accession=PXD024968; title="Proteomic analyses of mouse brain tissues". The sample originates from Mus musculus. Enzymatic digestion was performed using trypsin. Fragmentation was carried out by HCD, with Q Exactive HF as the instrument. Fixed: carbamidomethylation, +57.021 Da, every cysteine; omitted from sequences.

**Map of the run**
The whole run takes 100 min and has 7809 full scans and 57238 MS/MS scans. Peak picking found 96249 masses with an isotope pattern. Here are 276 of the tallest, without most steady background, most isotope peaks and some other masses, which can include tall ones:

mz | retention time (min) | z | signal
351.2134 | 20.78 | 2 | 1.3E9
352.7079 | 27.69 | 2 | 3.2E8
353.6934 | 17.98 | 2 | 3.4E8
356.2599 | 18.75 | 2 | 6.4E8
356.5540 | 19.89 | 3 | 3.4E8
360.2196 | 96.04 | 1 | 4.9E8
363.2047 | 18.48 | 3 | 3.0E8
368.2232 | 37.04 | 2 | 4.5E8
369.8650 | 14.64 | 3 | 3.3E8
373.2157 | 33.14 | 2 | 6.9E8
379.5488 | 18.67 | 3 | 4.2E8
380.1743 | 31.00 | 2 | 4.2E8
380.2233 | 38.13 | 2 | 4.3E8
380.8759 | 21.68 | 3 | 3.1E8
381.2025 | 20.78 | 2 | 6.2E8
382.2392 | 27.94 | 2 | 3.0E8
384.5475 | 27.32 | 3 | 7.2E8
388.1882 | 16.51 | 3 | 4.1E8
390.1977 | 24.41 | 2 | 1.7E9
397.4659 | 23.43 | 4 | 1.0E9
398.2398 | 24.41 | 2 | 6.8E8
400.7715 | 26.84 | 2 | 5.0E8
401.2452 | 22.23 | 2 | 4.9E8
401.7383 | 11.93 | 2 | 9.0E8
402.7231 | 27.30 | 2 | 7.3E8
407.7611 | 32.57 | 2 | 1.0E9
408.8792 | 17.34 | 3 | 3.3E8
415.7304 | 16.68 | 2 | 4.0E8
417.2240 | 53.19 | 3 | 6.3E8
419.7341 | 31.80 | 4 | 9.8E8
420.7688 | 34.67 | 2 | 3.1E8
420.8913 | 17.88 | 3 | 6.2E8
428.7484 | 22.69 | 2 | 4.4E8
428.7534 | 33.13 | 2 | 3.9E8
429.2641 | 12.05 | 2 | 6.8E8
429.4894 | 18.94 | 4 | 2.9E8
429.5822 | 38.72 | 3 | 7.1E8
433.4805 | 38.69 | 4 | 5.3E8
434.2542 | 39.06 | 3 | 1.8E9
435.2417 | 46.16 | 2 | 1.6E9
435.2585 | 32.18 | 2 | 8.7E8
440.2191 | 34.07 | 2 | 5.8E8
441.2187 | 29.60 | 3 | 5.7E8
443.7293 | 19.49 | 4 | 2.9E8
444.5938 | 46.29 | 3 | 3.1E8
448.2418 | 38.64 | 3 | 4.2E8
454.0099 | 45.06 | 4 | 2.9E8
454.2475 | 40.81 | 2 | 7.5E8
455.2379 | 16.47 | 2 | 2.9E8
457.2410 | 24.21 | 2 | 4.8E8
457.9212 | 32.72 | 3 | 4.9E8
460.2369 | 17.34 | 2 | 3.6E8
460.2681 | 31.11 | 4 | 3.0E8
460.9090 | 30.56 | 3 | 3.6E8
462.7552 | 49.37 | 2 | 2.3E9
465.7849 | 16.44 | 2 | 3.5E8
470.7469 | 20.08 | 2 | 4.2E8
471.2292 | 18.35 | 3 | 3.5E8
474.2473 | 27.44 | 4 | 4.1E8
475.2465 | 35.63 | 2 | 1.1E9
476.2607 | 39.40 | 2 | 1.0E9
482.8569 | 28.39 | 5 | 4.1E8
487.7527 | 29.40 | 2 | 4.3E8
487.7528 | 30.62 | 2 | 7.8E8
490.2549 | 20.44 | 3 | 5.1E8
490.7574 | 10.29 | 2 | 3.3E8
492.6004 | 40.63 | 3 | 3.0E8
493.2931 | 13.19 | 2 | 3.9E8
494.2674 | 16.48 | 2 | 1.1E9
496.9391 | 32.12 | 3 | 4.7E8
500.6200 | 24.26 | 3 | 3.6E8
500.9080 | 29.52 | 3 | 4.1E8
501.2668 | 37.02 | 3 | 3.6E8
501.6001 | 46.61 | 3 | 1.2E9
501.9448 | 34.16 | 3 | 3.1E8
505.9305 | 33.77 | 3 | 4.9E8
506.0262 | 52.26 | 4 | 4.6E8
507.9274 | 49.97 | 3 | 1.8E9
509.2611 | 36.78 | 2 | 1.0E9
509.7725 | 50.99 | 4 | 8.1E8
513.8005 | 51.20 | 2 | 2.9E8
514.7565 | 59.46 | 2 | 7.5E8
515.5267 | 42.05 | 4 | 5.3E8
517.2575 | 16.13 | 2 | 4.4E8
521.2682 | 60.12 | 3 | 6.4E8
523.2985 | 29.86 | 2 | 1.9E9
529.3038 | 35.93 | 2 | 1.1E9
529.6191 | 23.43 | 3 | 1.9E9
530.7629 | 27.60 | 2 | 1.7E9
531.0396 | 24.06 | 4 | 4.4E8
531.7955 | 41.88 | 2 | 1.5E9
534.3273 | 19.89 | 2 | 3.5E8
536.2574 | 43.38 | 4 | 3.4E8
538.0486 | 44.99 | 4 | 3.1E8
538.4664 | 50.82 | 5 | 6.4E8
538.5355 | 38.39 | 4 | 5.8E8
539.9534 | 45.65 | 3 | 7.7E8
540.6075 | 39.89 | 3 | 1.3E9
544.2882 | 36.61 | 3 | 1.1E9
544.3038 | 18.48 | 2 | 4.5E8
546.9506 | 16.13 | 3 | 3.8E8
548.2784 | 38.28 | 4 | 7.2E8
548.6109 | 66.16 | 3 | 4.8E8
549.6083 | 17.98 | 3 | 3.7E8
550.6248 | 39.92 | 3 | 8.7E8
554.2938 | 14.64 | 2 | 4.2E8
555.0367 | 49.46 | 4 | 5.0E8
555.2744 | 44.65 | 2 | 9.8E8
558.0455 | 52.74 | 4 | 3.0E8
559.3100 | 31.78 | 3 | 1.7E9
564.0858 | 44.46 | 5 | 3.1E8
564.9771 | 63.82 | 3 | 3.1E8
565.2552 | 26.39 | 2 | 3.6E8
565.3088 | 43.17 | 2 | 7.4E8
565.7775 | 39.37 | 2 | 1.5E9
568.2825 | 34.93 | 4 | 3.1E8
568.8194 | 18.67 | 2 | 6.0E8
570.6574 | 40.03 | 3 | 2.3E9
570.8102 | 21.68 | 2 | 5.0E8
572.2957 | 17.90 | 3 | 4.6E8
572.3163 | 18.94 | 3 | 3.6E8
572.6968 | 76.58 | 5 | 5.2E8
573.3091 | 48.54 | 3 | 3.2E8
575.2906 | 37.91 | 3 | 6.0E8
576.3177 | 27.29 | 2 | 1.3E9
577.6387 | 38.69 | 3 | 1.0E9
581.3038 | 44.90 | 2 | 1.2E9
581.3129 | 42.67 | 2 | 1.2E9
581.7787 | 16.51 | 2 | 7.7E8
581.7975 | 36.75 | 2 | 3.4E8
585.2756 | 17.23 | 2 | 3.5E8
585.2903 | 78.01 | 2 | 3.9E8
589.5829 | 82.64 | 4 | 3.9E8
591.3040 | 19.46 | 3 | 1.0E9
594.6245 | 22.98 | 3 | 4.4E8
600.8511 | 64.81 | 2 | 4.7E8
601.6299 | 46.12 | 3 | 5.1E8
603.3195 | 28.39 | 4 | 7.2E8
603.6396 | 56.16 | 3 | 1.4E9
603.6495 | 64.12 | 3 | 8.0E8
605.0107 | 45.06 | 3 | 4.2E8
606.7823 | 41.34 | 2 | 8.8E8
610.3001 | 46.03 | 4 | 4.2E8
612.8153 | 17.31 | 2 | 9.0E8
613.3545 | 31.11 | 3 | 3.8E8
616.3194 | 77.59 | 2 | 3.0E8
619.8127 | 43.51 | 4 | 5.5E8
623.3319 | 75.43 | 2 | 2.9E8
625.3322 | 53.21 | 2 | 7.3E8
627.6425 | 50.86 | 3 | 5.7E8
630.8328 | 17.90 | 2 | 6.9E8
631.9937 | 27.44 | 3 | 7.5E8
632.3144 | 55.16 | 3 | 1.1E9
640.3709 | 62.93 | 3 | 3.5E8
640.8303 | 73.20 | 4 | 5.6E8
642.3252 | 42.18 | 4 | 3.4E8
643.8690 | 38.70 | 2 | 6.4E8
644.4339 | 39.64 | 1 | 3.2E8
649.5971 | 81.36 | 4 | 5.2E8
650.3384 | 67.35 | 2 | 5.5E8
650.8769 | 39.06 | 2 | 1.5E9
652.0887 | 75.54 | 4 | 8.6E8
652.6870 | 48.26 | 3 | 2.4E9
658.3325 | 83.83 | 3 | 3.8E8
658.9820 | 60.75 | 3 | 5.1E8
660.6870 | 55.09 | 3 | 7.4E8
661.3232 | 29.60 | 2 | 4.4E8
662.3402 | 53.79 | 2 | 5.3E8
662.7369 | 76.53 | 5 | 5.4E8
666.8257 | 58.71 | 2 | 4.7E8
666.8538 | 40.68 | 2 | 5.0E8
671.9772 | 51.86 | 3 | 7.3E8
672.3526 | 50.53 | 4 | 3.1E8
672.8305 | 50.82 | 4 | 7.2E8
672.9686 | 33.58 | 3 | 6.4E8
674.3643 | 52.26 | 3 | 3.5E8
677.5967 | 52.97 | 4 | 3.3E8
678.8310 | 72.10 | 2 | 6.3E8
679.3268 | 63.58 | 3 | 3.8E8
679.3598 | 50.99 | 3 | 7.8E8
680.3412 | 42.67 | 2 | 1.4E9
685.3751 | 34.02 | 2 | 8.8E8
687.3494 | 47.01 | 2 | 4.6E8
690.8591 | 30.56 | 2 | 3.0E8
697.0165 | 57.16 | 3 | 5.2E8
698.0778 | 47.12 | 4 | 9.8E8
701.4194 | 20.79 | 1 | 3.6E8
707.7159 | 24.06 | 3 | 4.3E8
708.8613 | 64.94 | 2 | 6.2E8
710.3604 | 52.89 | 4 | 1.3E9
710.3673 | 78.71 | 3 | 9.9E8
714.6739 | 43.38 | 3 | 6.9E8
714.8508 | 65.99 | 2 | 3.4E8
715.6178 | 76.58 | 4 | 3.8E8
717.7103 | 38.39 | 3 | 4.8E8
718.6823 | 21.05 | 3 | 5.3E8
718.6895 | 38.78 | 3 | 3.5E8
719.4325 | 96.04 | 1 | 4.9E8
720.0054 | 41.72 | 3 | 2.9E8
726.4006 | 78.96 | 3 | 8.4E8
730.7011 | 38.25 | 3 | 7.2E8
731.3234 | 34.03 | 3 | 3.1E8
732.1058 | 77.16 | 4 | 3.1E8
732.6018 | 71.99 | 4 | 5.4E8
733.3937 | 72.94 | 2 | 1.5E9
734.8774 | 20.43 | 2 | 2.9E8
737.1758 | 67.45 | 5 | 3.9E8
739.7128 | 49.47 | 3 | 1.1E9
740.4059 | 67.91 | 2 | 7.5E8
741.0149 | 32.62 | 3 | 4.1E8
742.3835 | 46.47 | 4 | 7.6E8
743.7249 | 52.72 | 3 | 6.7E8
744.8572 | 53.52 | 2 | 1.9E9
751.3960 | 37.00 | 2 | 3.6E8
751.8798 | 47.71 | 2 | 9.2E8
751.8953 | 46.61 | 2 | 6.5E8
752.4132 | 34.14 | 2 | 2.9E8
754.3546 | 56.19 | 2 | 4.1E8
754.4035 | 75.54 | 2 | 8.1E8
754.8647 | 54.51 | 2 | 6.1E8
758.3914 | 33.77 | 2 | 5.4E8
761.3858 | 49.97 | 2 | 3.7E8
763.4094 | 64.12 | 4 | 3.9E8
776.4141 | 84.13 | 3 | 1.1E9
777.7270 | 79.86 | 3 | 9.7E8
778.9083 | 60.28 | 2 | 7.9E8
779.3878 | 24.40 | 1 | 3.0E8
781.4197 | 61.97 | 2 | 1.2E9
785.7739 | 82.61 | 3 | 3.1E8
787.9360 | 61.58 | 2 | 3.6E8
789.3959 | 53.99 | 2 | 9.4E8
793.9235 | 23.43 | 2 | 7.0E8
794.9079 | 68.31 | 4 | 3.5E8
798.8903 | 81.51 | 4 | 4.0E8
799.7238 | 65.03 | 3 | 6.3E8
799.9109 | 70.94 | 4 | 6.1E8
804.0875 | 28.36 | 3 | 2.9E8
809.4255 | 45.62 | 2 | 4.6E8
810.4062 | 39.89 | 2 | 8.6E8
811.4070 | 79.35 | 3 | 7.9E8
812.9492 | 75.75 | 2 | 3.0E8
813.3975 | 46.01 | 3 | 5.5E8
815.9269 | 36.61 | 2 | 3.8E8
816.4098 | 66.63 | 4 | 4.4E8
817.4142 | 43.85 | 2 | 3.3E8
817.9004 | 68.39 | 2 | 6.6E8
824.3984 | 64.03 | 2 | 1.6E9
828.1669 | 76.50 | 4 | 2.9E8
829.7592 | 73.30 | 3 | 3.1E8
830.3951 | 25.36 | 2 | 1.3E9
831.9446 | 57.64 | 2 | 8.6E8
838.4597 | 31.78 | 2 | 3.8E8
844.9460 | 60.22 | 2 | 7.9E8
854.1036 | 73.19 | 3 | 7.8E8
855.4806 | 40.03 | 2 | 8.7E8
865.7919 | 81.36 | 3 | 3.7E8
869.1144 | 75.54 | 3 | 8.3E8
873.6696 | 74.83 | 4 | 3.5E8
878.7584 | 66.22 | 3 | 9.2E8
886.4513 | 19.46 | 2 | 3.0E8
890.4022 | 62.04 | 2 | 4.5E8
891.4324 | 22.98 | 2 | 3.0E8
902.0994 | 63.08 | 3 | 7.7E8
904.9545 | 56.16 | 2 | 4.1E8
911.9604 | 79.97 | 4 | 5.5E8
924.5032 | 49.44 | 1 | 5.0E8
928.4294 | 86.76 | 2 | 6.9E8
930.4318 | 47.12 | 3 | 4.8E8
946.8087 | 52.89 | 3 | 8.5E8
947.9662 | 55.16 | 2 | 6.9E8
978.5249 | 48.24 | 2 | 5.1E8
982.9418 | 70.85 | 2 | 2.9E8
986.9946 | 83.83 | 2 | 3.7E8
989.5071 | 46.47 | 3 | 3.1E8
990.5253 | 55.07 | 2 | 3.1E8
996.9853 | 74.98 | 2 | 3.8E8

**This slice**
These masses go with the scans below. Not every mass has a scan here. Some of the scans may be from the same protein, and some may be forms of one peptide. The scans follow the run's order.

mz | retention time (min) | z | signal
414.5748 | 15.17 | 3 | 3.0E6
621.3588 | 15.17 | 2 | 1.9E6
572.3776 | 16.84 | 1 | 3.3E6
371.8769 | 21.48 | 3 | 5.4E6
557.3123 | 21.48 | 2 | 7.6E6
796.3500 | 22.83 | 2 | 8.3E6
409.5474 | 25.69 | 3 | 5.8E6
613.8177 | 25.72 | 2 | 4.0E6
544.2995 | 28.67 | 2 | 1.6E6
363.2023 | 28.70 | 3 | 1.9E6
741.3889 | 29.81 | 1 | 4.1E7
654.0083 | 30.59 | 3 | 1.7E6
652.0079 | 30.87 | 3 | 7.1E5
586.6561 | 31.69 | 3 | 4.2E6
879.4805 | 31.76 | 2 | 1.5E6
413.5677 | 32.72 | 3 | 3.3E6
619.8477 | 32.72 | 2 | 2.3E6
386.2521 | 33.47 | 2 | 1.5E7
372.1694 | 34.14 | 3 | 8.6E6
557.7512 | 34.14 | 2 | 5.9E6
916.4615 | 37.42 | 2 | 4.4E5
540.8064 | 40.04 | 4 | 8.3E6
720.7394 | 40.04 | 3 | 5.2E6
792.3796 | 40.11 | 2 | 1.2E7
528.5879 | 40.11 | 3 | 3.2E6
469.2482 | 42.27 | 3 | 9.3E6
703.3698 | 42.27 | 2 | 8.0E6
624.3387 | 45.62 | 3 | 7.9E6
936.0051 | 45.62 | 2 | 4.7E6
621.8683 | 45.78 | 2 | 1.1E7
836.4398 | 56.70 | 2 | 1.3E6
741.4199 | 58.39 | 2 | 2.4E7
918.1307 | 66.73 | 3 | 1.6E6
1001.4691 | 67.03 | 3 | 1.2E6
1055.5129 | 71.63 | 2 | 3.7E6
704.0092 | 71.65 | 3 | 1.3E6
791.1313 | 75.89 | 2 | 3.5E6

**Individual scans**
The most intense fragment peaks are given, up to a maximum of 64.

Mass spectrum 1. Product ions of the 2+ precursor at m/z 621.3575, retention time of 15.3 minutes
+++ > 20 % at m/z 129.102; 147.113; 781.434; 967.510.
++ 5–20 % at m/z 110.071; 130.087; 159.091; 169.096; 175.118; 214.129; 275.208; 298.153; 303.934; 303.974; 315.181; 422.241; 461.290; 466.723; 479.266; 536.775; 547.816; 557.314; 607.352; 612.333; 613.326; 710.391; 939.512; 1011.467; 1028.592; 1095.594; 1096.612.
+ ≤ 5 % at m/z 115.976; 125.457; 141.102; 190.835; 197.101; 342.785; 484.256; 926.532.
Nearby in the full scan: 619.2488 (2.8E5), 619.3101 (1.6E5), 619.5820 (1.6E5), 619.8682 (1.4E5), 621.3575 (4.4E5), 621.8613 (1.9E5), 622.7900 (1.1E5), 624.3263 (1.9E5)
Matches:
#1 GRPQATVAWKK | 0.99
From: Titin (Ttn, A2ASS6)
Peak labels:
- y1-18, 129.102
- y1-17, 130.087
- y1, 147.113
- imm W, 159.091
- b2-17, 197.101
- b2, 214.129
- y2, 275.208
- internal WK, 315.181
- y3, 461.290
- b9^2+, 484.256
- b7, 710.391
- b8, 781.434
- a9, 939.512
- b9, 967.510
- y9, 1028.592
- b10, 1095.594

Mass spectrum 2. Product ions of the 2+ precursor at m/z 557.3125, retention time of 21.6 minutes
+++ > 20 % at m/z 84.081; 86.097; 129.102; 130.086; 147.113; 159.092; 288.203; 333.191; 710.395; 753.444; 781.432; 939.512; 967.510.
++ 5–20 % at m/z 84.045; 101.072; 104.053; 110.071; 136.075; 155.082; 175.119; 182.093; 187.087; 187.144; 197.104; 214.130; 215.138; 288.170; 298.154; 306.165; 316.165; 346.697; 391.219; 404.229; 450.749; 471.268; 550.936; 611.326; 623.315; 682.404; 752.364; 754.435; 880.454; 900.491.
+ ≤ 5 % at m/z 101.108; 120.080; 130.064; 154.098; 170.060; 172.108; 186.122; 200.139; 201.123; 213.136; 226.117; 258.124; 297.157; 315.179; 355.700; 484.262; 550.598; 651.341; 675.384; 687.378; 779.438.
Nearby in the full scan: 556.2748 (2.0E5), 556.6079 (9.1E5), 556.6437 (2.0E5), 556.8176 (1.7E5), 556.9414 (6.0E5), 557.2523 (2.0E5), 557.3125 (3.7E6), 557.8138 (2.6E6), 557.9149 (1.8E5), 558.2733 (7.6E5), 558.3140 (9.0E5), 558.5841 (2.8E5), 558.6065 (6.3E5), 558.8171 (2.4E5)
Against scan 1, the neutral mass is about 128.09 Da lighter. Recurring here: scan 1's b2, b7, b8, b9, b9^2+ and y1. Moved by the same mass: scan 1's y3 to 333.191 (y2 here), y9 to 900.491 (y8 here).
Matches:
#1 GRPQATVAWK | 0.99
From: Titin (Ttn, A2ASS6)
Peak labels:
- imm Q-17, 84.045
- imm K-17, 84.081
- imm Q, 101.072
- imm K, 101.108
- y1-18, 129.102
- y1-17, 130.086
- y1, 147.113
- imm W, 159.092
- b2-17, 197.104
- internal TV, 201.123
- b2, 214.130
- internal PQ, 226.117
- internal AW, 258.124
- internal PQA, 297.157
- b6^2+, 306.165
- y2-18, 315.179
- y2-17, 316.165
- y2, 333.191
- b7-18^2+, 346.697
- b7^2+, 355.700
- b8^2+, 391.219
- y3, 404.229
- y8^2+, 450.749
- b9^2+, 484.262
- b6, 611.326
- y6, 675.384
- a7, 682.404
- b7, 710.395
- b8, 781.432
- y8, 900.491
- a9, 939.512
- b9, 967.510

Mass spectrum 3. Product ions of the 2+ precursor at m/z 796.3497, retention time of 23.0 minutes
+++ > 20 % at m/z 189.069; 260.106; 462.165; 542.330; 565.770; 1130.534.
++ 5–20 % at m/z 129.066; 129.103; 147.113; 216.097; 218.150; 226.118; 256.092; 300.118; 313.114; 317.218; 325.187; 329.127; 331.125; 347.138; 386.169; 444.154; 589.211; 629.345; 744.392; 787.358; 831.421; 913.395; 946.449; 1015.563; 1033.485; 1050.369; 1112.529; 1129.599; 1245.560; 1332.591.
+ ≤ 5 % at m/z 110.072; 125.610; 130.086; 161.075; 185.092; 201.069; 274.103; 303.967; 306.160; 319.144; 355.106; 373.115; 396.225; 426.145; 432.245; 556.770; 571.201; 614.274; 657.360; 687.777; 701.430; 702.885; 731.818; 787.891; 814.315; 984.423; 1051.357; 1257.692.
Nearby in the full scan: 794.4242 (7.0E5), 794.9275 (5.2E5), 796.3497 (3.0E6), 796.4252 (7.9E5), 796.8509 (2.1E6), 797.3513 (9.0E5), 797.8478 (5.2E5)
Matches:
#1 MGASDPSDSSDPQVAK | 0.99
From: Titin (Ttn, A2ASS6)
Peak labels:
- internal GA, 129.066
- y1-18, 129.103
- y1-17, 130.086
- y1, 147.113
- a2, 161.075
- internal PS, 185.092
- b2, 189.069
- internal GAS, 216.097
- y2, 218.150
- internal PQ, 226.118
- internal ASD-18, 256.092
- b3, 260.106
- internal ASD, 274.103
- internal SDP, 300.118
- y3, 317.218
- a4, 319.144
- internal PQV, 325.187
- b4-18, 329.127
- internal GASD, 331.125
- b4, 347.138
- internal PQVA, 396.225
- b5-18, 444.154
- b5, 462.165
- y5, 542.330
- y11-18^2+, 556.770
- y11^2+, 565.770
- internal PSDSSD, 589.211
- y12-18^2+, 614.274
- y6, 657.360
- y7, 744.392
- y8, 831.421
- y9, 946.449
- y10, 1033.485
- b11, 1050.369
- y11-18, 1112.529
- y11, 1130.534
- y12, 1245.560
- y13, 1332.591

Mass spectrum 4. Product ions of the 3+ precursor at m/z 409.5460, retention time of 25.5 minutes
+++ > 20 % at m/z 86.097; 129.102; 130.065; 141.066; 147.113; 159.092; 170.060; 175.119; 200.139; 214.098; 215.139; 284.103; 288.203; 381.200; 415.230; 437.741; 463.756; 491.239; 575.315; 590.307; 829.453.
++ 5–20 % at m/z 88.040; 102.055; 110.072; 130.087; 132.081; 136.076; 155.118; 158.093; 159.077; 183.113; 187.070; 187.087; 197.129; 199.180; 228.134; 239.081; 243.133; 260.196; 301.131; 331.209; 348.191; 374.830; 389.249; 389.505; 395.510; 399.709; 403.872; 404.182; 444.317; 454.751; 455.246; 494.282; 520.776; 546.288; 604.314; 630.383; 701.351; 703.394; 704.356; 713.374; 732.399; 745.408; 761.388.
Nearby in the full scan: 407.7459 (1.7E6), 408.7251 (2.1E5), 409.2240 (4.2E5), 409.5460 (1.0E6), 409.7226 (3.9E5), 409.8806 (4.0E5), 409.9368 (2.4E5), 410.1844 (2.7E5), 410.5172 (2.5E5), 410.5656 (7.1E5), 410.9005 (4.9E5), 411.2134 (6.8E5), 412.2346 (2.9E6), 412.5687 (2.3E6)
Matches:
#1 WNPPLRDGGSK | 0.99
From: Titin (Ttn, A2ASS6)
Peak labels:
- imm L/I, 86.097
- imm D, 88.040
- y1-18, 129.102
- y1-17, 130.087
- y1, 147.113
- imm W, 159.092
- b2-17, 284.103
- b2, 301.131
- y4, 348.191
- precursor-17^3+, 403.872
- y8^2+, 415.230
- y9-18^2+, 454.751
- y9-17^2+, 455.246
- y9^2+, 463.756
- y10^2+, 520.776
- b5-18, 590.307
- y7, 732.399
- y8, 829.453

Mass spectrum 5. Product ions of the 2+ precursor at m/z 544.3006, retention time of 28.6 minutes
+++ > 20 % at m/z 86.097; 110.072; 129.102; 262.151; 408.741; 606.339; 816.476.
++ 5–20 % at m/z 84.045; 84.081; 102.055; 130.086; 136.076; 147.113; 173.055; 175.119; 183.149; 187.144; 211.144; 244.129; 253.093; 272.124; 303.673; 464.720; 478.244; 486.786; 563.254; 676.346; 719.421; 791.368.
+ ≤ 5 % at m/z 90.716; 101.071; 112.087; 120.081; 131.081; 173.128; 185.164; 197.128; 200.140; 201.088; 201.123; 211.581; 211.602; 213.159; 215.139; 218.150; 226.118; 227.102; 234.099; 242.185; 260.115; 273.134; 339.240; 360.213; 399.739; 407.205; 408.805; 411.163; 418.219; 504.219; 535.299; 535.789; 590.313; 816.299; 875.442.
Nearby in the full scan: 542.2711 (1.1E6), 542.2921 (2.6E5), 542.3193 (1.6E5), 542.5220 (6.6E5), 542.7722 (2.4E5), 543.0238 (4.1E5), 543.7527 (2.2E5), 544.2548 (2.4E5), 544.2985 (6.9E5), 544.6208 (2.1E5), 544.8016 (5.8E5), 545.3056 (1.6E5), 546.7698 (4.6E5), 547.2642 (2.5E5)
Matches:
#1 DGVPLKATMR | 0.99
From: Titin (Ttn, A2ASS6)
Peak labels:
- imm K-17, 84.081
- imm L/I, 86.097
- imm R-17, 112.087
- b2, 173.055
- y1, 175.119
- internal PL-28, 183.149
- internal VP, 197.128
- internal KA, 200.140
- internal PL, 211.144
- internal LK, 242.185
- a3, 244.129
- b3, 272.124
- y5^2+, 303.673
- internal PLK, 339.240
- y6^2+, 360.213
- y7-18^2+, 399.739
- y3, 407.205
- y7^2+, 408.741
- y4, 478.244
- y9^2+, 486.786
- precursor-18^2+, 535.299
- precursor-17^2+, 535.789
- y5, 606.339
- y6, 719.421
- y7, 816.476

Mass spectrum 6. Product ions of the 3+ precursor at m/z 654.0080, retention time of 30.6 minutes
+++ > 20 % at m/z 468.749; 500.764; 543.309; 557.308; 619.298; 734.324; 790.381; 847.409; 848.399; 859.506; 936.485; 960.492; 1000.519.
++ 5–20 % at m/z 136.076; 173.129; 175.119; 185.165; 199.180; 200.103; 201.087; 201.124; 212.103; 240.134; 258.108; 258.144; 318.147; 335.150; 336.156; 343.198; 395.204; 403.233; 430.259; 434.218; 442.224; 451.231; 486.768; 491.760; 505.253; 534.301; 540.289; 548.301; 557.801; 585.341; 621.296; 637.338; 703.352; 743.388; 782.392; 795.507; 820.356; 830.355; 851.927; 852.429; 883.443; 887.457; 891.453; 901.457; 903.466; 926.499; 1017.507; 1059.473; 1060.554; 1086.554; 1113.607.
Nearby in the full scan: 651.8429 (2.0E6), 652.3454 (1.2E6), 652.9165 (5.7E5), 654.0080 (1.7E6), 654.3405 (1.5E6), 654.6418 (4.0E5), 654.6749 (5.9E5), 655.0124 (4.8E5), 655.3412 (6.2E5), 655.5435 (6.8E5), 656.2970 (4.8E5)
Matches:
#1 KEHGGKYTVILDNAVCR | 0.99
From: Titin (Ttn, A2ASS6)
Peak labels:
- imm Y, 136.076
- internal TV-28, 173.129
- y1, 175.119
- internal TV, 201.124
- b2-18, 240.134
- b2, 258.144
- y2, 335.150
- b3, 395.204
- y3, 434.218
- b8-18^2+, 442.224
- b8^2+, 451.231
- b9-18^2+, 491.760
- b9^2+, 500.764
- y4, 505.253
- b10-18^2+, 548.301
- b10^2+, 557.308
- y5, 619.298
- b6, 637.338
- y6, 734.324
- b7-18, 782.392
- y7, 847.409
- y15^2+, 851.927
- y15^2+ M+1, 852.429
- b8-18, 883.443
- b8, 901.457
- y8, 960.492
- b9, 1000.519
- b10, 1113.607
Another precursor seems to contribute: RPDYDGGSPNLSYHVER/3 at m/z 654.64, with y3 403.233, y4 540.289, y5 703.352, y6 790.381, y7 903.466, y8 1017.507

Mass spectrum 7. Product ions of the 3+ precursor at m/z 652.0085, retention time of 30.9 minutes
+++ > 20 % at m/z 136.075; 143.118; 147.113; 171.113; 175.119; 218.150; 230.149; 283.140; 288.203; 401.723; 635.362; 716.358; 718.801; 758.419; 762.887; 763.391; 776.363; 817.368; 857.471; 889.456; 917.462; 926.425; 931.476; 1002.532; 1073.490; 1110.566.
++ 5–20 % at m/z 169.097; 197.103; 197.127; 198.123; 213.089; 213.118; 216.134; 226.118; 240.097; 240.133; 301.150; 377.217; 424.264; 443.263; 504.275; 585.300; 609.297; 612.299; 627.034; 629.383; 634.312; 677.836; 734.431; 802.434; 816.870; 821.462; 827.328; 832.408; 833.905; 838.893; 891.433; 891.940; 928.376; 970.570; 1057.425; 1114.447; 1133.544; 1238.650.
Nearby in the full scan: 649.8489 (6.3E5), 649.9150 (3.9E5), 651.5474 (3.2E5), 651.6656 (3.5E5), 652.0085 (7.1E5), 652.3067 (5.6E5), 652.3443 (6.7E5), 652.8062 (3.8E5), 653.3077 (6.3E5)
Matches:
#1 GRPIPNVSW[Oxidation]SKPDTDLR | 0.90
From: Titin (Ttn, A2ASS6)
Peak labels:
- y1, 175.119
- b2-17, 197.103
- y2, 288.203
- y5-18^2+, 301.150
- b4, 424.264
- y4, 504.275
- b6, 635.362
- y6, 716.358
- b7, 734.431
- b8, 821.462
- b15^2+, 833.905
- y8, 931.476
- b10, 1110.566
- y9, 1133.544
- b11, 1238.650

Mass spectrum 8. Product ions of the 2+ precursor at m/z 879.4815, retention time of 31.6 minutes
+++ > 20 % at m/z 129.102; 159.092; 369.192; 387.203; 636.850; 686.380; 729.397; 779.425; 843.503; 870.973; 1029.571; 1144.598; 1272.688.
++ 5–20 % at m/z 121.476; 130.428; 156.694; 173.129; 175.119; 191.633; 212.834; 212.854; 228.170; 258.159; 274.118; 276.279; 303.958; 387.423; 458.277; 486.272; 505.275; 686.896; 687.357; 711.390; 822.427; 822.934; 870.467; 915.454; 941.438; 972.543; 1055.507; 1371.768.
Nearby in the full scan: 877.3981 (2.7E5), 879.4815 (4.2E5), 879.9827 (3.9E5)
Matches:
#1 ISWVKDGEPLKQTTR | 0.99
From: Titin (Ttn, A2ASS6)
Peak labels:
- imm W, 159.092
- a2, 173.129
- y1, 175.119
- internal VK, 228.170
- y2-18, 258.159
- internal SW, 274.118
- b3-18, 369.192
- b3, 387.203
- a4, 458.277
- b4, 486.272
- y4, 505.275
- y11^2+, 636.850
- y12^2+, 686.380
- b6-18, 711.390
- b6, 729.397
- y13^2+, 779.425
- y14^2+, 822.934
- y7, 843.503
- precursor-18^2+, 870.467
- precursor-17^2+, 870.973
- b8, 915.454
- y8, 972.543
- y9, 1029.571
- y10, 1144.598
- y11, 1272.688
- y12, 1371.768

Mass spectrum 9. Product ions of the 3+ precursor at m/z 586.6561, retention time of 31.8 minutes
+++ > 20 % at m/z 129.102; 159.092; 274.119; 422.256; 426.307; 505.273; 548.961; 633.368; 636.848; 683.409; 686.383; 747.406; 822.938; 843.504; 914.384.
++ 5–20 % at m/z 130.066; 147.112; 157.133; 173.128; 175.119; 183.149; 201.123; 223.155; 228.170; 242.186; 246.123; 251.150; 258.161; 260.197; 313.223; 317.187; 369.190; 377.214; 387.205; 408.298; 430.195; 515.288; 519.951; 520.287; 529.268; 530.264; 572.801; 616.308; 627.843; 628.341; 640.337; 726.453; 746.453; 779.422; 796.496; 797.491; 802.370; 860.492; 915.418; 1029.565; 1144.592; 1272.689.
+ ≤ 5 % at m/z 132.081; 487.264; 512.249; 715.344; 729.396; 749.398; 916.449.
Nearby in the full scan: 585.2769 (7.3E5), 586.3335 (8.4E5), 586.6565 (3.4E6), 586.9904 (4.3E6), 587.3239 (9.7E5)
The same neutral mass as scan 8, at another charge and at about the same time. Shared peaks include that scan's y7, y9, y10, y11, y11^2+, y12^2+, y13^2+ and y14^2+.
Matches:
#1 ISWVKDGEPLKQTTR | 0.99
From: Titin (Ttn, A2ASS6)
Peak labels:
- imm W, 159.092
- a2, 173.128
- y1, 175.119
- b2, 201.123
- internal VK, 228.170
- internal LK, 242.186
- internal SW-28, 246.123
- internal SW, 274.119
- y5^2+, 317.187
- b3-18, 369.190
- y3, 377.214
- b3, 387.205
- y7^2+, 422.256
- internal KDGE, 430.195
- y4-18, 487.264
- y4, 505.273
- y9^2+, 515.288
- y13^3+, 519.951
- y13^3+ M+1, 520.287
- y14^3+, 548.961
- y10^2+, 572.801
- y11-18^2+, 627.843
- y11-17^2+, 628.341
- y5, 633.368
- y11^2+, 636.848
- y12^2+, 686.383
- b6, 729.396
- y6, 746.453
- y13^2+, 779.422
- y14^2+, 822.938
- y7, 843.504
- y9, 1029.565
- y10, 1144.592
- y11, 1272.689

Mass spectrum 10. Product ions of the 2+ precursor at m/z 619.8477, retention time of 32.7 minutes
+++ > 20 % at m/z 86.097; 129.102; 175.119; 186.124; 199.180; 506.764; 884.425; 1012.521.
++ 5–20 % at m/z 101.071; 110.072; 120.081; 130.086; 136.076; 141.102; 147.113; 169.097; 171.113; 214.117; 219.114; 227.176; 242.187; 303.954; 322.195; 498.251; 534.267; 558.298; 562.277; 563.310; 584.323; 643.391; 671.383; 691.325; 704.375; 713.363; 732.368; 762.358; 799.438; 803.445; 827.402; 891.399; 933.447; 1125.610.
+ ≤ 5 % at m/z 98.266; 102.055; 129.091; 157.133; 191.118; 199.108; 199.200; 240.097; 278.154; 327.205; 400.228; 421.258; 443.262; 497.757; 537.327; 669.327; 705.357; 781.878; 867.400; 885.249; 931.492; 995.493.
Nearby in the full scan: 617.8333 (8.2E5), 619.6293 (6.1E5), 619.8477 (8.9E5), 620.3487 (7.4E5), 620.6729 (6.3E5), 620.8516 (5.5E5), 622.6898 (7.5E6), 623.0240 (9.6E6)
Matches:
#1 IIKGNEYVFR | 0.99
From: Titin (Ttn, A2ASS6)
Peak labels:
- imm L/I, 86.097
- imm E, 102.055
- imm F, 120.081
- imm Y, 136.076
- y1, 175.119
- internal KG, 186.124
- a2, 199.180
- b2, 227.176
- internal IK, 242.187
- y3, 421.258
- y8-18^2+, 497.757
- y8-17^2+, 498.251
- y8^2+, 506.764
- y9^2+, 563.310
- y4, 584.323
- y5, 713.363
- y6, 827.402
- y7-17, 867.400
- y7, 884.425
- y8-17, 995.493
- y8, 1012.521
- y9, 1125.610
Another precursor seems to contribute: NVLGHM[Oxidation]QQGGSPTPFDR/3 at m/z 619.63, with b2 214.117, b3 327.205, y4 534.267, y6 732.368, y9 933.447

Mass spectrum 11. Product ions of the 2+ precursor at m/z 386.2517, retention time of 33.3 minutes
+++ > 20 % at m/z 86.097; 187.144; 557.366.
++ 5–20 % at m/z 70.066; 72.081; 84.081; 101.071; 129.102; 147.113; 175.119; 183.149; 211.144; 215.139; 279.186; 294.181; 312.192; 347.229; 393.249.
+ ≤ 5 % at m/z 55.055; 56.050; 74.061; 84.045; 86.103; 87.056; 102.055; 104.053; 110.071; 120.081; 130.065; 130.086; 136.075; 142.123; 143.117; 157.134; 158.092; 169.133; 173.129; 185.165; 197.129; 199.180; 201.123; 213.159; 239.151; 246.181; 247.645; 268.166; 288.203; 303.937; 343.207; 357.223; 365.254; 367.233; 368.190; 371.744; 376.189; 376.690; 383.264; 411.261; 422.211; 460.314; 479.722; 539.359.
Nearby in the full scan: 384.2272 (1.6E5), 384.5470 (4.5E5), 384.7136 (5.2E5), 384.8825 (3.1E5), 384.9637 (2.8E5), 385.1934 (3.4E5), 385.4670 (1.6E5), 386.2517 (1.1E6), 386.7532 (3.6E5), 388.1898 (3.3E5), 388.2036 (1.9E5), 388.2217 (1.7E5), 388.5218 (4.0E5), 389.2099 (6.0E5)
Matches:
#1 TIPITVK | 0.80
From: Titin (Ttn, A2ASS6), if the peptide is right
Peak labels:
- imm P, 70.066
- imm V, 72.081
- a1, 74.061
- imm K-17, 84.081
- imm L/I, 86.097
- y1-18, 129.102
- y1-17, 130.086
- y1, 147.113
- internal TV-28, 173.129
- internal IP-28, 183.149
- a2, 187.144
- b2-18, 197.129
- internal TV, 201.123
- internal IP, 211.144
- b2, 215.139
- y2, 246.181
- y5^2+, 279.186
- b3-18, 294.181
- b3, 312.192
- y3, 347.229
- internal PITV, 411.261
- y4, 460.314
- y5-18, 539.359
- y5, 557.366

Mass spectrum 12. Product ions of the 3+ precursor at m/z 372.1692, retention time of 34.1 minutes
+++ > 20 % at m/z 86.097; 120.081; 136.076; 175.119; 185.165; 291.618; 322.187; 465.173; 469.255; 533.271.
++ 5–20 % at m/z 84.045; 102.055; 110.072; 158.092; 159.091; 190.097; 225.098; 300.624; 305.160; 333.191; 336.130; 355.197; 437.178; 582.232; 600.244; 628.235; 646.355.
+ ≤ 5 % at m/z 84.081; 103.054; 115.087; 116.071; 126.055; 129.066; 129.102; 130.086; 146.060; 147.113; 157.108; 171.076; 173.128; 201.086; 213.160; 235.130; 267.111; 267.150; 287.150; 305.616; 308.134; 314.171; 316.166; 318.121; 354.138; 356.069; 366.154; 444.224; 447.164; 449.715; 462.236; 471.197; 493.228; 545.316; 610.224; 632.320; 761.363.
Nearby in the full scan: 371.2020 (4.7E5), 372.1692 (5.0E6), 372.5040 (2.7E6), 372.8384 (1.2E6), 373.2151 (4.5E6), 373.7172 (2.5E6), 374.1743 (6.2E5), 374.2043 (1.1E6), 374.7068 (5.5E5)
Matches:
#1 ESHEYFFR | 0.99
From: Titin (Ttn, A2ASS6)
Peak labels:
- imm E-18, 84.045
- a1, 102.055
- imm H, 110.072
- imm F, 120.081
- imm Y, 136.076
- y1-18, 157.108
- y1-17, 158.092
- y1, 175.119
- internal SH, 225.098
- y3^2+, 235.130
- internal HE, 267.111
- y2-17, 305.160
- y2, 322.187
- b3-18, 336.130
- b3, 354.138
- y6^2+, 449.715
- b4-18, 465.173
- y3, 469.255
- y7^2+, 493.228
- b5-18, 628.235
- y4, 632.320
- y5, 761.363

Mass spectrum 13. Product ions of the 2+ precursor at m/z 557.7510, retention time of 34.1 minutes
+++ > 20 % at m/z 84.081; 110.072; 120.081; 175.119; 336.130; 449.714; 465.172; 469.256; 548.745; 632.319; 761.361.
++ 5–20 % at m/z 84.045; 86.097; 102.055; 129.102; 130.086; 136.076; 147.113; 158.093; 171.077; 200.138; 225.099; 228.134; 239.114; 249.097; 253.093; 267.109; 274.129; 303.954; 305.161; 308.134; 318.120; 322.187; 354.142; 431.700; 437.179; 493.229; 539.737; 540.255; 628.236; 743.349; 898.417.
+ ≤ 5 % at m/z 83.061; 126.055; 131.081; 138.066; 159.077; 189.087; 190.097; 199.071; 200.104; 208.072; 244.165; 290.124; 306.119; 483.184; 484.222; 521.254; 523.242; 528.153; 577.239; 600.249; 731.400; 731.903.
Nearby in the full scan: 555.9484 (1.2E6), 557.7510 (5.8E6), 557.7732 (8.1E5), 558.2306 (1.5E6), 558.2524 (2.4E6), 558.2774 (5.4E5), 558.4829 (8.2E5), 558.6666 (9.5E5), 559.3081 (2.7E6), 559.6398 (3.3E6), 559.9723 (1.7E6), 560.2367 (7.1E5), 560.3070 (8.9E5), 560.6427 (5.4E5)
Same neutral mass as scan 12, in a different charge state and at about the same time. The peaks in common include scan 12's b3, y1, y2, y3, y4, y5, y6^2+ and y7^2+.
Matches:
#1 ESHEYFFR | 0.99
From: Titin (Ttn, A2ASS6)
Peak labels:
- imm E-18, 84.045
- a1, 102.055
- imm H, 110.072
- imm F, 120.081
- imm Y, 136.076
- y1-17, 158.093
- y1, 175.119
- a2, 189.087
- b2-18, 199.071
- internal SH, 225.099
- internal HE-28, 239.114
- internal HE-18, 249.097
- internal HE, 267.109
- y2-17, 305.161
- y2, 322.187
- b3-18, 336.130
- b3, 354.142
- y6^2+, 449.714
- b4-18, 465.172
- y3, 469.256
- b4, 483.184
- y7-18^2+, 484.222
- y7^2+, 493.229
- precursor-18^2+, 548.745
- internal HEYF, 577.239
- b5-18, 628.236
- y4, 632.319
- y5-18, 743.349
- y5, 761.361
- y6, 898.417

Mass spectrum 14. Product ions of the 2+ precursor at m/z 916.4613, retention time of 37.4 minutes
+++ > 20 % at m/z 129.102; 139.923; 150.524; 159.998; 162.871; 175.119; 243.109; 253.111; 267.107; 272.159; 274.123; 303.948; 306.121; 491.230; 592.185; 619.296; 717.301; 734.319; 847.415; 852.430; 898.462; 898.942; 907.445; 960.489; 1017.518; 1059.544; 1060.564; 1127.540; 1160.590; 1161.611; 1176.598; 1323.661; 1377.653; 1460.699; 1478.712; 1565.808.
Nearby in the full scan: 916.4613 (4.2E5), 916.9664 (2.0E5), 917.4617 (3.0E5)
Relative to scan 6, the neutral mass is about 128.09 Da lighter. Shared peaks include that scan's y1, y5, y6, y7 and y8. Shifted by that mass: scan 6's b3 to 267.107 (b2 here).
Matches:
#1 EHGGKYTVILDNAVCR | 0.99
From: Titin (Ttn, A2ASS6)
Peak labels:
- y1, 175.119
- b2, 267.107
- b3-18, 306.121
- b5-18, 491.230
- y5, 619.296
- y6-17, 717.301
- y6, 734.319
- y7, 847.415
- precursor-18^2+, 907.445
- y8, 960.489
- y9, 1059.544
- y10, 1160.590
- y11, 1323.661
- y14, 1565.808

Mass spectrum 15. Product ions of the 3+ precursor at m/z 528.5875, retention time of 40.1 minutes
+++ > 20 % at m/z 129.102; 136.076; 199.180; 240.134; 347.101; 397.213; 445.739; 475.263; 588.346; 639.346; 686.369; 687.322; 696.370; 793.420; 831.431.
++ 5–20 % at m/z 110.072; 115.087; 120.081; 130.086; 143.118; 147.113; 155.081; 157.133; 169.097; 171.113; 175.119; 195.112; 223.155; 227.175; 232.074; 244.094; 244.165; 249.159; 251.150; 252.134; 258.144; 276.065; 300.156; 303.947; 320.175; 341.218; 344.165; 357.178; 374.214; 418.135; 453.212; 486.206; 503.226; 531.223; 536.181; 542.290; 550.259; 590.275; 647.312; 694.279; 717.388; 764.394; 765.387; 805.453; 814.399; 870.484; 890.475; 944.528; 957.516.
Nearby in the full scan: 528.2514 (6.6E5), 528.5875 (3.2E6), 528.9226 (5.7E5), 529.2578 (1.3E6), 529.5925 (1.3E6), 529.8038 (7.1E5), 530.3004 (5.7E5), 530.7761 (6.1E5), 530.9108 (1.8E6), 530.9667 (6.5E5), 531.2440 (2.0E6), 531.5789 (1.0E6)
Matches:
#1 ACDALYPPGPPSNPK | 0.99
From: Titin (Ttn, A2ASS6)
Peak labels:
- y1-18, 129.102
- y1-17, 130.086
- imm Y, 136.076
- y1, 147.113
- b2, 232.074
- y2, 244.165
- internal PPG, 252.134
- internal DAL, 300.156
- y6^2+, 320.175
- b3, 347.101
- y8^2+, 397.213
- b4, 418.135
- y9^2+, 445.739
- a5, 503.226
- b5, 531.223
- y5, 542.290
- internal PGPPSN, 550.259
- y6, 639.346
- b6, 694.279
- y7, 696.370
- y8, 793.420
- y9, 890.475
Another precursor seems to contribute: LINELTAQR/2 at m/z 529.30, with y1 175.119, b2 227.175, b3 341.218, y3 374.214, y4 475.263, y5 588.346, y6 717.388, y7 831.431

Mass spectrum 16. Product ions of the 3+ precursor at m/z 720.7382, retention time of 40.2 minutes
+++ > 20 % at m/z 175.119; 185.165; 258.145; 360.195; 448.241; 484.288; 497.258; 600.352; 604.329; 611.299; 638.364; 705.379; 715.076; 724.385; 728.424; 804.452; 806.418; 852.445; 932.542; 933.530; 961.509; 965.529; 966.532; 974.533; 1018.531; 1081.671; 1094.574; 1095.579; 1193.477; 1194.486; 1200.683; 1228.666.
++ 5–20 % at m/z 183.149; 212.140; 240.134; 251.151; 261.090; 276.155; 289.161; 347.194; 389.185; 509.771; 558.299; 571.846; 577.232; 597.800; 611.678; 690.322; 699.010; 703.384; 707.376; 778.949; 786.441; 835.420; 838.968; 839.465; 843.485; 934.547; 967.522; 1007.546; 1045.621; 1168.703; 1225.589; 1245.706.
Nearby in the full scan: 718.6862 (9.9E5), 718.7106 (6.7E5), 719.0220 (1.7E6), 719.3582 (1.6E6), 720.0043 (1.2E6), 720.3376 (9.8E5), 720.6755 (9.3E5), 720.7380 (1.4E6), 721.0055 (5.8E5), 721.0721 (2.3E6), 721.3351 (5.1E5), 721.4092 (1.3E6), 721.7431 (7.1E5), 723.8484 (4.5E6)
Matches:
#1 VLDRPGPPEGPLKVTGVTAEK | 0.99
From: Titin (Ttn, A2ASS6)
Peak labels:
- a2, 185.165
- y2-18, 258.145
- y2, 276.155
- y3, 347.194
- y4, 448.241
- b4, 484.288
- b10^2+, 509.771
- b11^2+, 558.299
- y11^2+, 571.846
- y12^2+, 600.352
- y6, 604.329
- y18^3+, 611.678
- b6, 638.364
- y7, 705.379
- precursor-17^3+, 715.076
- b14^2+, 728.424
- b15^2+, 778.949
- y8-18, 786.441
- y8, 804.452
- y17^2+, 838.968
- y17^2+ M+1, 839.465
- y9, 932.542
- b9, 961.509
- y19-18^2+, 965.529
- y19^2+, 974.533
- b20^2+, 1007.546
- b10, 1018.531
- y10, 1045.621
- a12, 1200.683
- b12, 1228.666
Another precursor seems to contribute: KMEGDLNEM[Oxidation]EIQLNHANR/3 at m/z 720.01, with y1 175.119, y2 289.161, b3 389.185, y4 497.258, y5 611.299, y6 724.385, y7 852.445, y9 1094.574, b10 1193.477

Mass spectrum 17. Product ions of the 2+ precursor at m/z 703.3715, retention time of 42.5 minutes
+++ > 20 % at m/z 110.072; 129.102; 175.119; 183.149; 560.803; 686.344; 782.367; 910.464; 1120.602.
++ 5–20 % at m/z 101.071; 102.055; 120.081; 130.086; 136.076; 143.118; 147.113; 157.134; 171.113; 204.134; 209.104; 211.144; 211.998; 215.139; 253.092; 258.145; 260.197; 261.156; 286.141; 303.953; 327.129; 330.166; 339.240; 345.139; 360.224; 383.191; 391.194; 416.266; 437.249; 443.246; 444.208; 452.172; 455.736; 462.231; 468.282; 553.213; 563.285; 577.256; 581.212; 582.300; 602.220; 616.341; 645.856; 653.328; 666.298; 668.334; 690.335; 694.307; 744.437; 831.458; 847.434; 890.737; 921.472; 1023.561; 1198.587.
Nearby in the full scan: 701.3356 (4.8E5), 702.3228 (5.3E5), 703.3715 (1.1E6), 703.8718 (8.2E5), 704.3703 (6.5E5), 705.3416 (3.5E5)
Matches:
#1 DGLPLKESEYVR | 0.99
From: Titin (Ttn, A2ASS6)
Peak labels:
- imm E, 102.055
- imm Y, 136.076
- y1, 175.119
- a3, 258.145
- b3, 286.141
- internal PLK, 339.240
- b4, 383.191
- y3, 437.249
- y7^2+, 455.736
- internal PLKE, 468.282
- y9^2+, 560.803
- y11^2+, 645.856
- y5, 653.328
- y6, 782.367
- y7, 910.464
- y9, 1120.602

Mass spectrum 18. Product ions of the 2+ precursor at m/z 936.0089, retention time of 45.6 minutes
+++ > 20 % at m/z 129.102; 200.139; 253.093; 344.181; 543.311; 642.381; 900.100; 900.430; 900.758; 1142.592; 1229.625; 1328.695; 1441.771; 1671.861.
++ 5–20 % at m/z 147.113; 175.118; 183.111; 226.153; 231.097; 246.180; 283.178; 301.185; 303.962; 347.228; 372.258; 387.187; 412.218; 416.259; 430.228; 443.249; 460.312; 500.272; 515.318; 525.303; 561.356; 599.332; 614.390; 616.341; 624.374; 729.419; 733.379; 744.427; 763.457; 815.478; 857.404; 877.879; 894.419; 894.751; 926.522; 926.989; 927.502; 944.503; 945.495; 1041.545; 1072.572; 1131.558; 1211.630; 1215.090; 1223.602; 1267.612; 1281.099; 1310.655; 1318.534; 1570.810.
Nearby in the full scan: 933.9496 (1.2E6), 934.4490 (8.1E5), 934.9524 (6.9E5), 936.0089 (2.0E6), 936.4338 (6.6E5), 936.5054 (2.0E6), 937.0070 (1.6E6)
Matches:
#1 AKTEIVSTDYTTTLTVK | 0.90
From: Titin (Ttn, A2ASS6)
Peak labels:
- y1-18, 129.102
- y1, 147.113
- b2-17, 183.111
- b2, 200.139
- internal TE, 231.097
- y2, 246.180
- b3-18, 283.178
- b3, 301.185
- internal TEI, 344.181
- y3, 347.228
- b4-18, 412.218
- b4, 430.228
- internal TEIV, 443.249
- y4, 460.312
- a5, 515.318
- b5-18, 525.303
- b5, 543.311
- y5, 561.356
- a6, 614.390
- b6-18, 624.374
- b6, 642.381
- b7, 729.419
- y7, 763.457
- y8, 926.522
- precursor-18^2+, 926.989
- precursor-17^2+, 927.502
- b9, 945.495
- y9, 1041.545
- y10, 1142.592
- y11-18, 1211.630
- y11, 1229.625
- b12, 1310.655
- y12, 1328.695
- y13, 1441.771
- y14, 1570.810
- y15, 1671.861

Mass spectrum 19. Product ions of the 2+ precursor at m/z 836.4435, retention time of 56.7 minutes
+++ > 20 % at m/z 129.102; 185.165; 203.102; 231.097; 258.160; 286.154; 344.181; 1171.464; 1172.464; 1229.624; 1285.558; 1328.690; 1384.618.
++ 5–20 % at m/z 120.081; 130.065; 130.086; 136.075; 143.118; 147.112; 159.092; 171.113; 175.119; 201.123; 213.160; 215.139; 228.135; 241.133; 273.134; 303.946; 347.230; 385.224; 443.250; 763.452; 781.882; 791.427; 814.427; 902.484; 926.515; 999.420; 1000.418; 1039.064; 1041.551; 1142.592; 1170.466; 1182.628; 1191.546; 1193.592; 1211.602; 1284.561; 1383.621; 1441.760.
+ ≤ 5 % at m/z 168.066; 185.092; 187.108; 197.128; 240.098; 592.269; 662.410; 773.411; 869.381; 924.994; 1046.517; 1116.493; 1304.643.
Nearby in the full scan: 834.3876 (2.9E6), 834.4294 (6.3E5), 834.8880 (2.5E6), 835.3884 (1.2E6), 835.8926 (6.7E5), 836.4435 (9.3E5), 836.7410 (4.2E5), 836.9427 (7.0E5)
Relative to scan 18, this peptide measures about 199.13 Da lighter. Recurring here: that scan's y1, y3, y7, y8, y9, y10, y11 and y12. Moved by the same mass: that scan's b4 to 231.097 (b2 here), b5 to 344.181 (b3 here), b6 to 443.250 (b4 here).
Matches:
#1 TEIVSTDYTTTLTVK | 0.90
From: Titin (Ttn, A2ASS6)
Peak labels:
- y1-18, 129.102
- y1-17, 130.086
- imm Y, 136.075
- y1, 147.112
- internal IV-28, 185.165
- internal VS, 187.108
- internal TL-18, 197.128
- internal TV, 201.123
- a2, 203.102
- internal IV, 213.160
- internal TL, 215.139
- b2, 231.097
- b3, 344.181
- y3, 347.230
- b4, 443.250
- y6, 662.410
- y7, 763.452
- y8, 926.515
- y9, 1041.551
- y10, 1142.592
- y11-18, 1211.602
- y11, 1229.624
- y12, 1328.690

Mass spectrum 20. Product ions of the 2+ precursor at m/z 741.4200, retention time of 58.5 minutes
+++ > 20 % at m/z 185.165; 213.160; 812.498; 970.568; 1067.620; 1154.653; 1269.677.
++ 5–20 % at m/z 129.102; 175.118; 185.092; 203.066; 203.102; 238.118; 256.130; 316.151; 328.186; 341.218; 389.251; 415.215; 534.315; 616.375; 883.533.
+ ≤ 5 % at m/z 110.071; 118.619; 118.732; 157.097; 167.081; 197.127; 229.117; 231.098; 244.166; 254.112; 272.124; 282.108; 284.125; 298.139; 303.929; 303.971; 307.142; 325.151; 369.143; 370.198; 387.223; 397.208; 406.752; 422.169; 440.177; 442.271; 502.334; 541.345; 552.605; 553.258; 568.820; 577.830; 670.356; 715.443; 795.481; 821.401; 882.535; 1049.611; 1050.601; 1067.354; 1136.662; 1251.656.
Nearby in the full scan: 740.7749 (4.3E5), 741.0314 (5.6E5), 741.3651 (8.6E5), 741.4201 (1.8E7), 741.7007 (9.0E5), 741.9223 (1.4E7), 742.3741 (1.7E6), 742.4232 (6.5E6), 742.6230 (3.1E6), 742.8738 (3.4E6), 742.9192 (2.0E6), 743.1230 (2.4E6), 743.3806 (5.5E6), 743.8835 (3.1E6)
Matches:
#1 VLDSPSAPVNLTIR | 0.99
From: Titin (Ttn, A2ASS6)
Peak labels:
- internal SP-28, 157.097
- internal SP-18, 167.081
- y1, 175.118
- internal SP, 185.092
- a2, 185.165
- internal PV, 197.127
- internal DS, 203.066
- b2, 213.160
- internal LD, 229.117
- internal PSA-18, 238.118
- internal SPS-18, 254.112
- internal PSA, 256.130
- internal SPS, 272.124
- internal LDS-18, 298.139
- internal LDS, 316.151
- b3, 328.186
- a4, 387.223
- y3, 389.251
- b4-18, 397.208
- y7^2+, 406.752
- b4, 415.215
- y8^2+, 442.271
- y4, 502.334
- y10^2+, 534.315
- y11-18^2+, 568.820
- y11^2+, 577.830
- y5, 616.375
- y6, 715.443
- y7, 812.498
- y8, 883.533
- y9, 970.568
- y10-18, 1049.611
- y10-17, 1050.601
- y10, 1067.620
- y11, 1154.653
- y12-18, 1251.656
- y12, 1269.677

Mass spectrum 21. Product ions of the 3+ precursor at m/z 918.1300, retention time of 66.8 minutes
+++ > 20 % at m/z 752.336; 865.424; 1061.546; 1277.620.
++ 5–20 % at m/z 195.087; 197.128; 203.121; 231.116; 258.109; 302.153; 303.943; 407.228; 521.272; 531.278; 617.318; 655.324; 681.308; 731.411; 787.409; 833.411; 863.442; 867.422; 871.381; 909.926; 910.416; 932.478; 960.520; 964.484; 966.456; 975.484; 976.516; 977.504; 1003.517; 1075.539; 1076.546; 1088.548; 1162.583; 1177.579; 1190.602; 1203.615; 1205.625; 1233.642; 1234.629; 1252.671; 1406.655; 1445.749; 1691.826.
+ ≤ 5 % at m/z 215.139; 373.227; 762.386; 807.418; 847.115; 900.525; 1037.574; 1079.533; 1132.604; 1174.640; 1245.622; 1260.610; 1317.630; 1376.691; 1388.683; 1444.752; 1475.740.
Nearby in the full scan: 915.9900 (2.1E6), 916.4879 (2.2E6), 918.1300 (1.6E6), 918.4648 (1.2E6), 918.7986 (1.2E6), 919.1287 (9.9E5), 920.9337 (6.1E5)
Matches:
#1 VMAVNKYGIGEALESEPVIACNPYK | 0.99
From: Titin (Ttn, A2ASS6)
Peak labels:
- internal PV, 197.128
- a2, 203.121
- b2, 231.116
- internal GEA, 258.109
- b3, 302.153
- y3, 407.228
- y4, 521.272
- y9^2+, 531.278
- b12^2+, 617.318
- internal PVIACN, 655.324
- y5, 681.308
- y6, 752.336
- b8, 863.442
- y7, 865.424
- y8, 964.484
- b9, 976.516
- y9, 1061.546
- b11, 1162.583
- y10, 1190.602
- b12, 1233.642
- y11-17, 1260.610
- y11, 1277.620
- precursor^2+, 1376.691
- y12, 1406.655
- b14, 1475.740
- b16, 1691.826

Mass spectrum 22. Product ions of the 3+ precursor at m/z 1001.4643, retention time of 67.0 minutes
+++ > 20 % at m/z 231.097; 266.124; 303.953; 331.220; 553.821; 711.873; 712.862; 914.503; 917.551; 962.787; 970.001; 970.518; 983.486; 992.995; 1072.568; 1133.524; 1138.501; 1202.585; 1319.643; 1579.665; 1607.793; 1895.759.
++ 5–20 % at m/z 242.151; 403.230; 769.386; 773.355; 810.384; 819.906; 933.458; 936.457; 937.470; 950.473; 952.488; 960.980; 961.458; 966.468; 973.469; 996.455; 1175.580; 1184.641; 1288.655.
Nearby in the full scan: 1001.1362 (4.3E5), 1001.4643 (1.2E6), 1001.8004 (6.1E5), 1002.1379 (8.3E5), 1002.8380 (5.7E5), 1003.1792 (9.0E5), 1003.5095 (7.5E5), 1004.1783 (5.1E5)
Matches:
#1 DSMTLCWSRPETDGGSDISGYIIERR with an M+1 precursor | 0.60
From: Titin (Ttn, A2ASS6), if the peptide is right
Peak labels:
- y2, 331.220
- y9^2+, 553.821
- y13^2+, 711.873
- y14^2+, 769.386
- y15^2+, 819.906
- y25^3+, 962.787
- b13, 1579.665
- b17, 1895.759

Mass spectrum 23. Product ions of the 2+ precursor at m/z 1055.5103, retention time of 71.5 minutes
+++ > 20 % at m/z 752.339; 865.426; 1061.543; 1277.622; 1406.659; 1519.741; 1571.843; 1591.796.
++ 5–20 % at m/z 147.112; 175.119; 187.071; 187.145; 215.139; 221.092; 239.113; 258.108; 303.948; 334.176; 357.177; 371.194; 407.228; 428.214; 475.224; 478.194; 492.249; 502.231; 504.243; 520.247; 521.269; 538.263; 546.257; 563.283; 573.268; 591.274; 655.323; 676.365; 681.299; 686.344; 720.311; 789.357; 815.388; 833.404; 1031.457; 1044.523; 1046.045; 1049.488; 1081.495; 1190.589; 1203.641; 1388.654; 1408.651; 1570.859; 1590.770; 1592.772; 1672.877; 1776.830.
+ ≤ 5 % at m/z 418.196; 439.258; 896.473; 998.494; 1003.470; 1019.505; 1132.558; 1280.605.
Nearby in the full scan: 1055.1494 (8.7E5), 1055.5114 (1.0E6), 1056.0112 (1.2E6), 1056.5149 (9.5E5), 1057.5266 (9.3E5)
Against scan 21, the neutral mass is about 642.36 Da lighter. Recurring here: that scan's y4, y5, y6, y7, y9, y10, y11 and y12. Shifted by that mass: scan 21's b12 to 591.274 (b6 here), b16 to 1049.488 (b10 here).
Matches:
#1 YGIGEALESEPVIACNPYK | 0.99
From: Titin (Ttn, A2ASS6)
Peak labels:
- y1, 147.112
- internal GE, 187.071
- b2, 221.092
- internal GEA, 258.108
- b3, 334.176
- internal GIGE, 357.177
- internal IGEA, 371.194
- y3, 407.228
- internal EPVI, 439.258
- b5-18, 502.231
- y4-17, 504.243
- b5, 520.247
- y4, 521.269
- a6, 563.283
- b6-18, 573.268
- b6, 591.274
- internal PVIACN, 655.323
- y5, 681.299
- b7-18, 686.344
- y6, 752.339
- b8-18, 815.388
- b8, 833.404
- y7, 865.426
- b10-18, 1031.457
- y9-17, 1044.523
- b10, 1049.488
- y9, 1061.543
- y10, 1190.589
- y11, 1277.622
- y12-18, 1388.654
- y12, 1406.659
- y13, 1519.741
- y14, 1590.770
- y16, 1776.830

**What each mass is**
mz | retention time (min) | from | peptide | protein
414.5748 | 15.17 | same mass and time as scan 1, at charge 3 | GRPQATVAWKK | Ttn
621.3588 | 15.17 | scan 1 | GRPQATVAWKK | Ttn
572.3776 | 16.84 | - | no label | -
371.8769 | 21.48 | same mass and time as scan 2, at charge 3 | GRPQATVAWK | Ttn
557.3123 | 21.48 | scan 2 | GRPQATVAWK | Ttn
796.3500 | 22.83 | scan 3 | MGASDPSDSSDPQVAK | Ttn
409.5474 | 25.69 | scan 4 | WNPPLRDGGSK | Ttn
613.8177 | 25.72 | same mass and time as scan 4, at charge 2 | WNPPLRDGGSK | Ttn
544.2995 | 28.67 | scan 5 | DGVPLKATMR | Ttn
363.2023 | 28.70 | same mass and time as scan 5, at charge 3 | DGVPLKATMR | Ttn
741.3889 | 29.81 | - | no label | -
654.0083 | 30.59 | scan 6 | KEHGGKYTVILDNAVCR | Ttn
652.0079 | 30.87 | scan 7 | GRPIPNVSW[Oxidation]SKPDTDLR | Ttn
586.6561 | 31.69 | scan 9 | ISWVKDGEPLKQTTR | Ttn
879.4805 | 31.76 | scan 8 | ISWVKDGEPLKQTTR | Ttn
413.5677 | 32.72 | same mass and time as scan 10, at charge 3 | IIKGNEYVFR | Ttn
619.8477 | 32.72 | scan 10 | IIKGNEYVFR | Ttn
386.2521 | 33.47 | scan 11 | TIPITVK (uncertain) | Ttn, if the peptide is right
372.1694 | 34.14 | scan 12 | ESHEYFFR | Ttn
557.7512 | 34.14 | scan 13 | ESHEYFFR | Ttn
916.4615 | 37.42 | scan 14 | EHGGKYTVILDNAVCR | Ttn
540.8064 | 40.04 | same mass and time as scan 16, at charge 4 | VLDRPGPPEGPLKVTGVTAEK | Ttn
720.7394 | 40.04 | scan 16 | VLDRPGPPEGPLKVTGVTAEK | Ttn
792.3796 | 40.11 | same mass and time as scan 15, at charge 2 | ACDALYPPGPPSNPK | Ttn
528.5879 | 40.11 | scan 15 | ACDALYPPGPPSNPK | Ttn
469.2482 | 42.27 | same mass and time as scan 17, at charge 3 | DGLPLKESEYVR | Ttn
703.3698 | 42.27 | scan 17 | DGLPLKESEYVR | Ttn
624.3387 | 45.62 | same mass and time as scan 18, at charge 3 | AKTEIVSTDYTTTLTVK | Ttn
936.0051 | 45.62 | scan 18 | AKTEIVSTDYTTTLTVK | Ttn
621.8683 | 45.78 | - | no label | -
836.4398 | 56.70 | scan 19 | TEIVSTDYTTTLTVK | Ttn
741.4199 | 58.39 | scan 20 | VLDSPSAPVNLTIR | Ttn
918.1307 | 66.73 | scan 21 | VMAVNKYGIGEALESEPVIACNPYK | Ttn
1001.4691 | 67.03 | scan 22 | DSMTLCWSRPETDGGSDISGYIIERR with an M+1 precursor (uncertain) | Ttn, if the peptide is right
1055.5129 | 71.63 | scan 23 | YGIGEALESEPVIACNPYK | Ttn
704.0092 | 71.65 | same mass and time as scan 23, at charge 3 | YGIGEALESEPVIACNPYK | Ttn
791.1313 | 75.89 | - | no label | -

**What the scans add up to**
- Scans 1, 2, 3, 4, 5, 6, 7, 8, 9, 10, 12, 13, 14, 15, 16, 17, 18, 19, 20, 21 and 23: 19 peptides of Titin (Ttn, A2ASS6). These scans cover residues 26132-26146, 26587-26607, 26665-26689, 26785-26799, 26984-26997, 27209-27219, 27623-27639, 27952-27967, 28001-28017, 28228-28235, 28302-28311, 28819-28828, 29389-29400, 29417-29433 and 29664-29674 of its 35213 residues. Scans 11 and 22 may belong here too.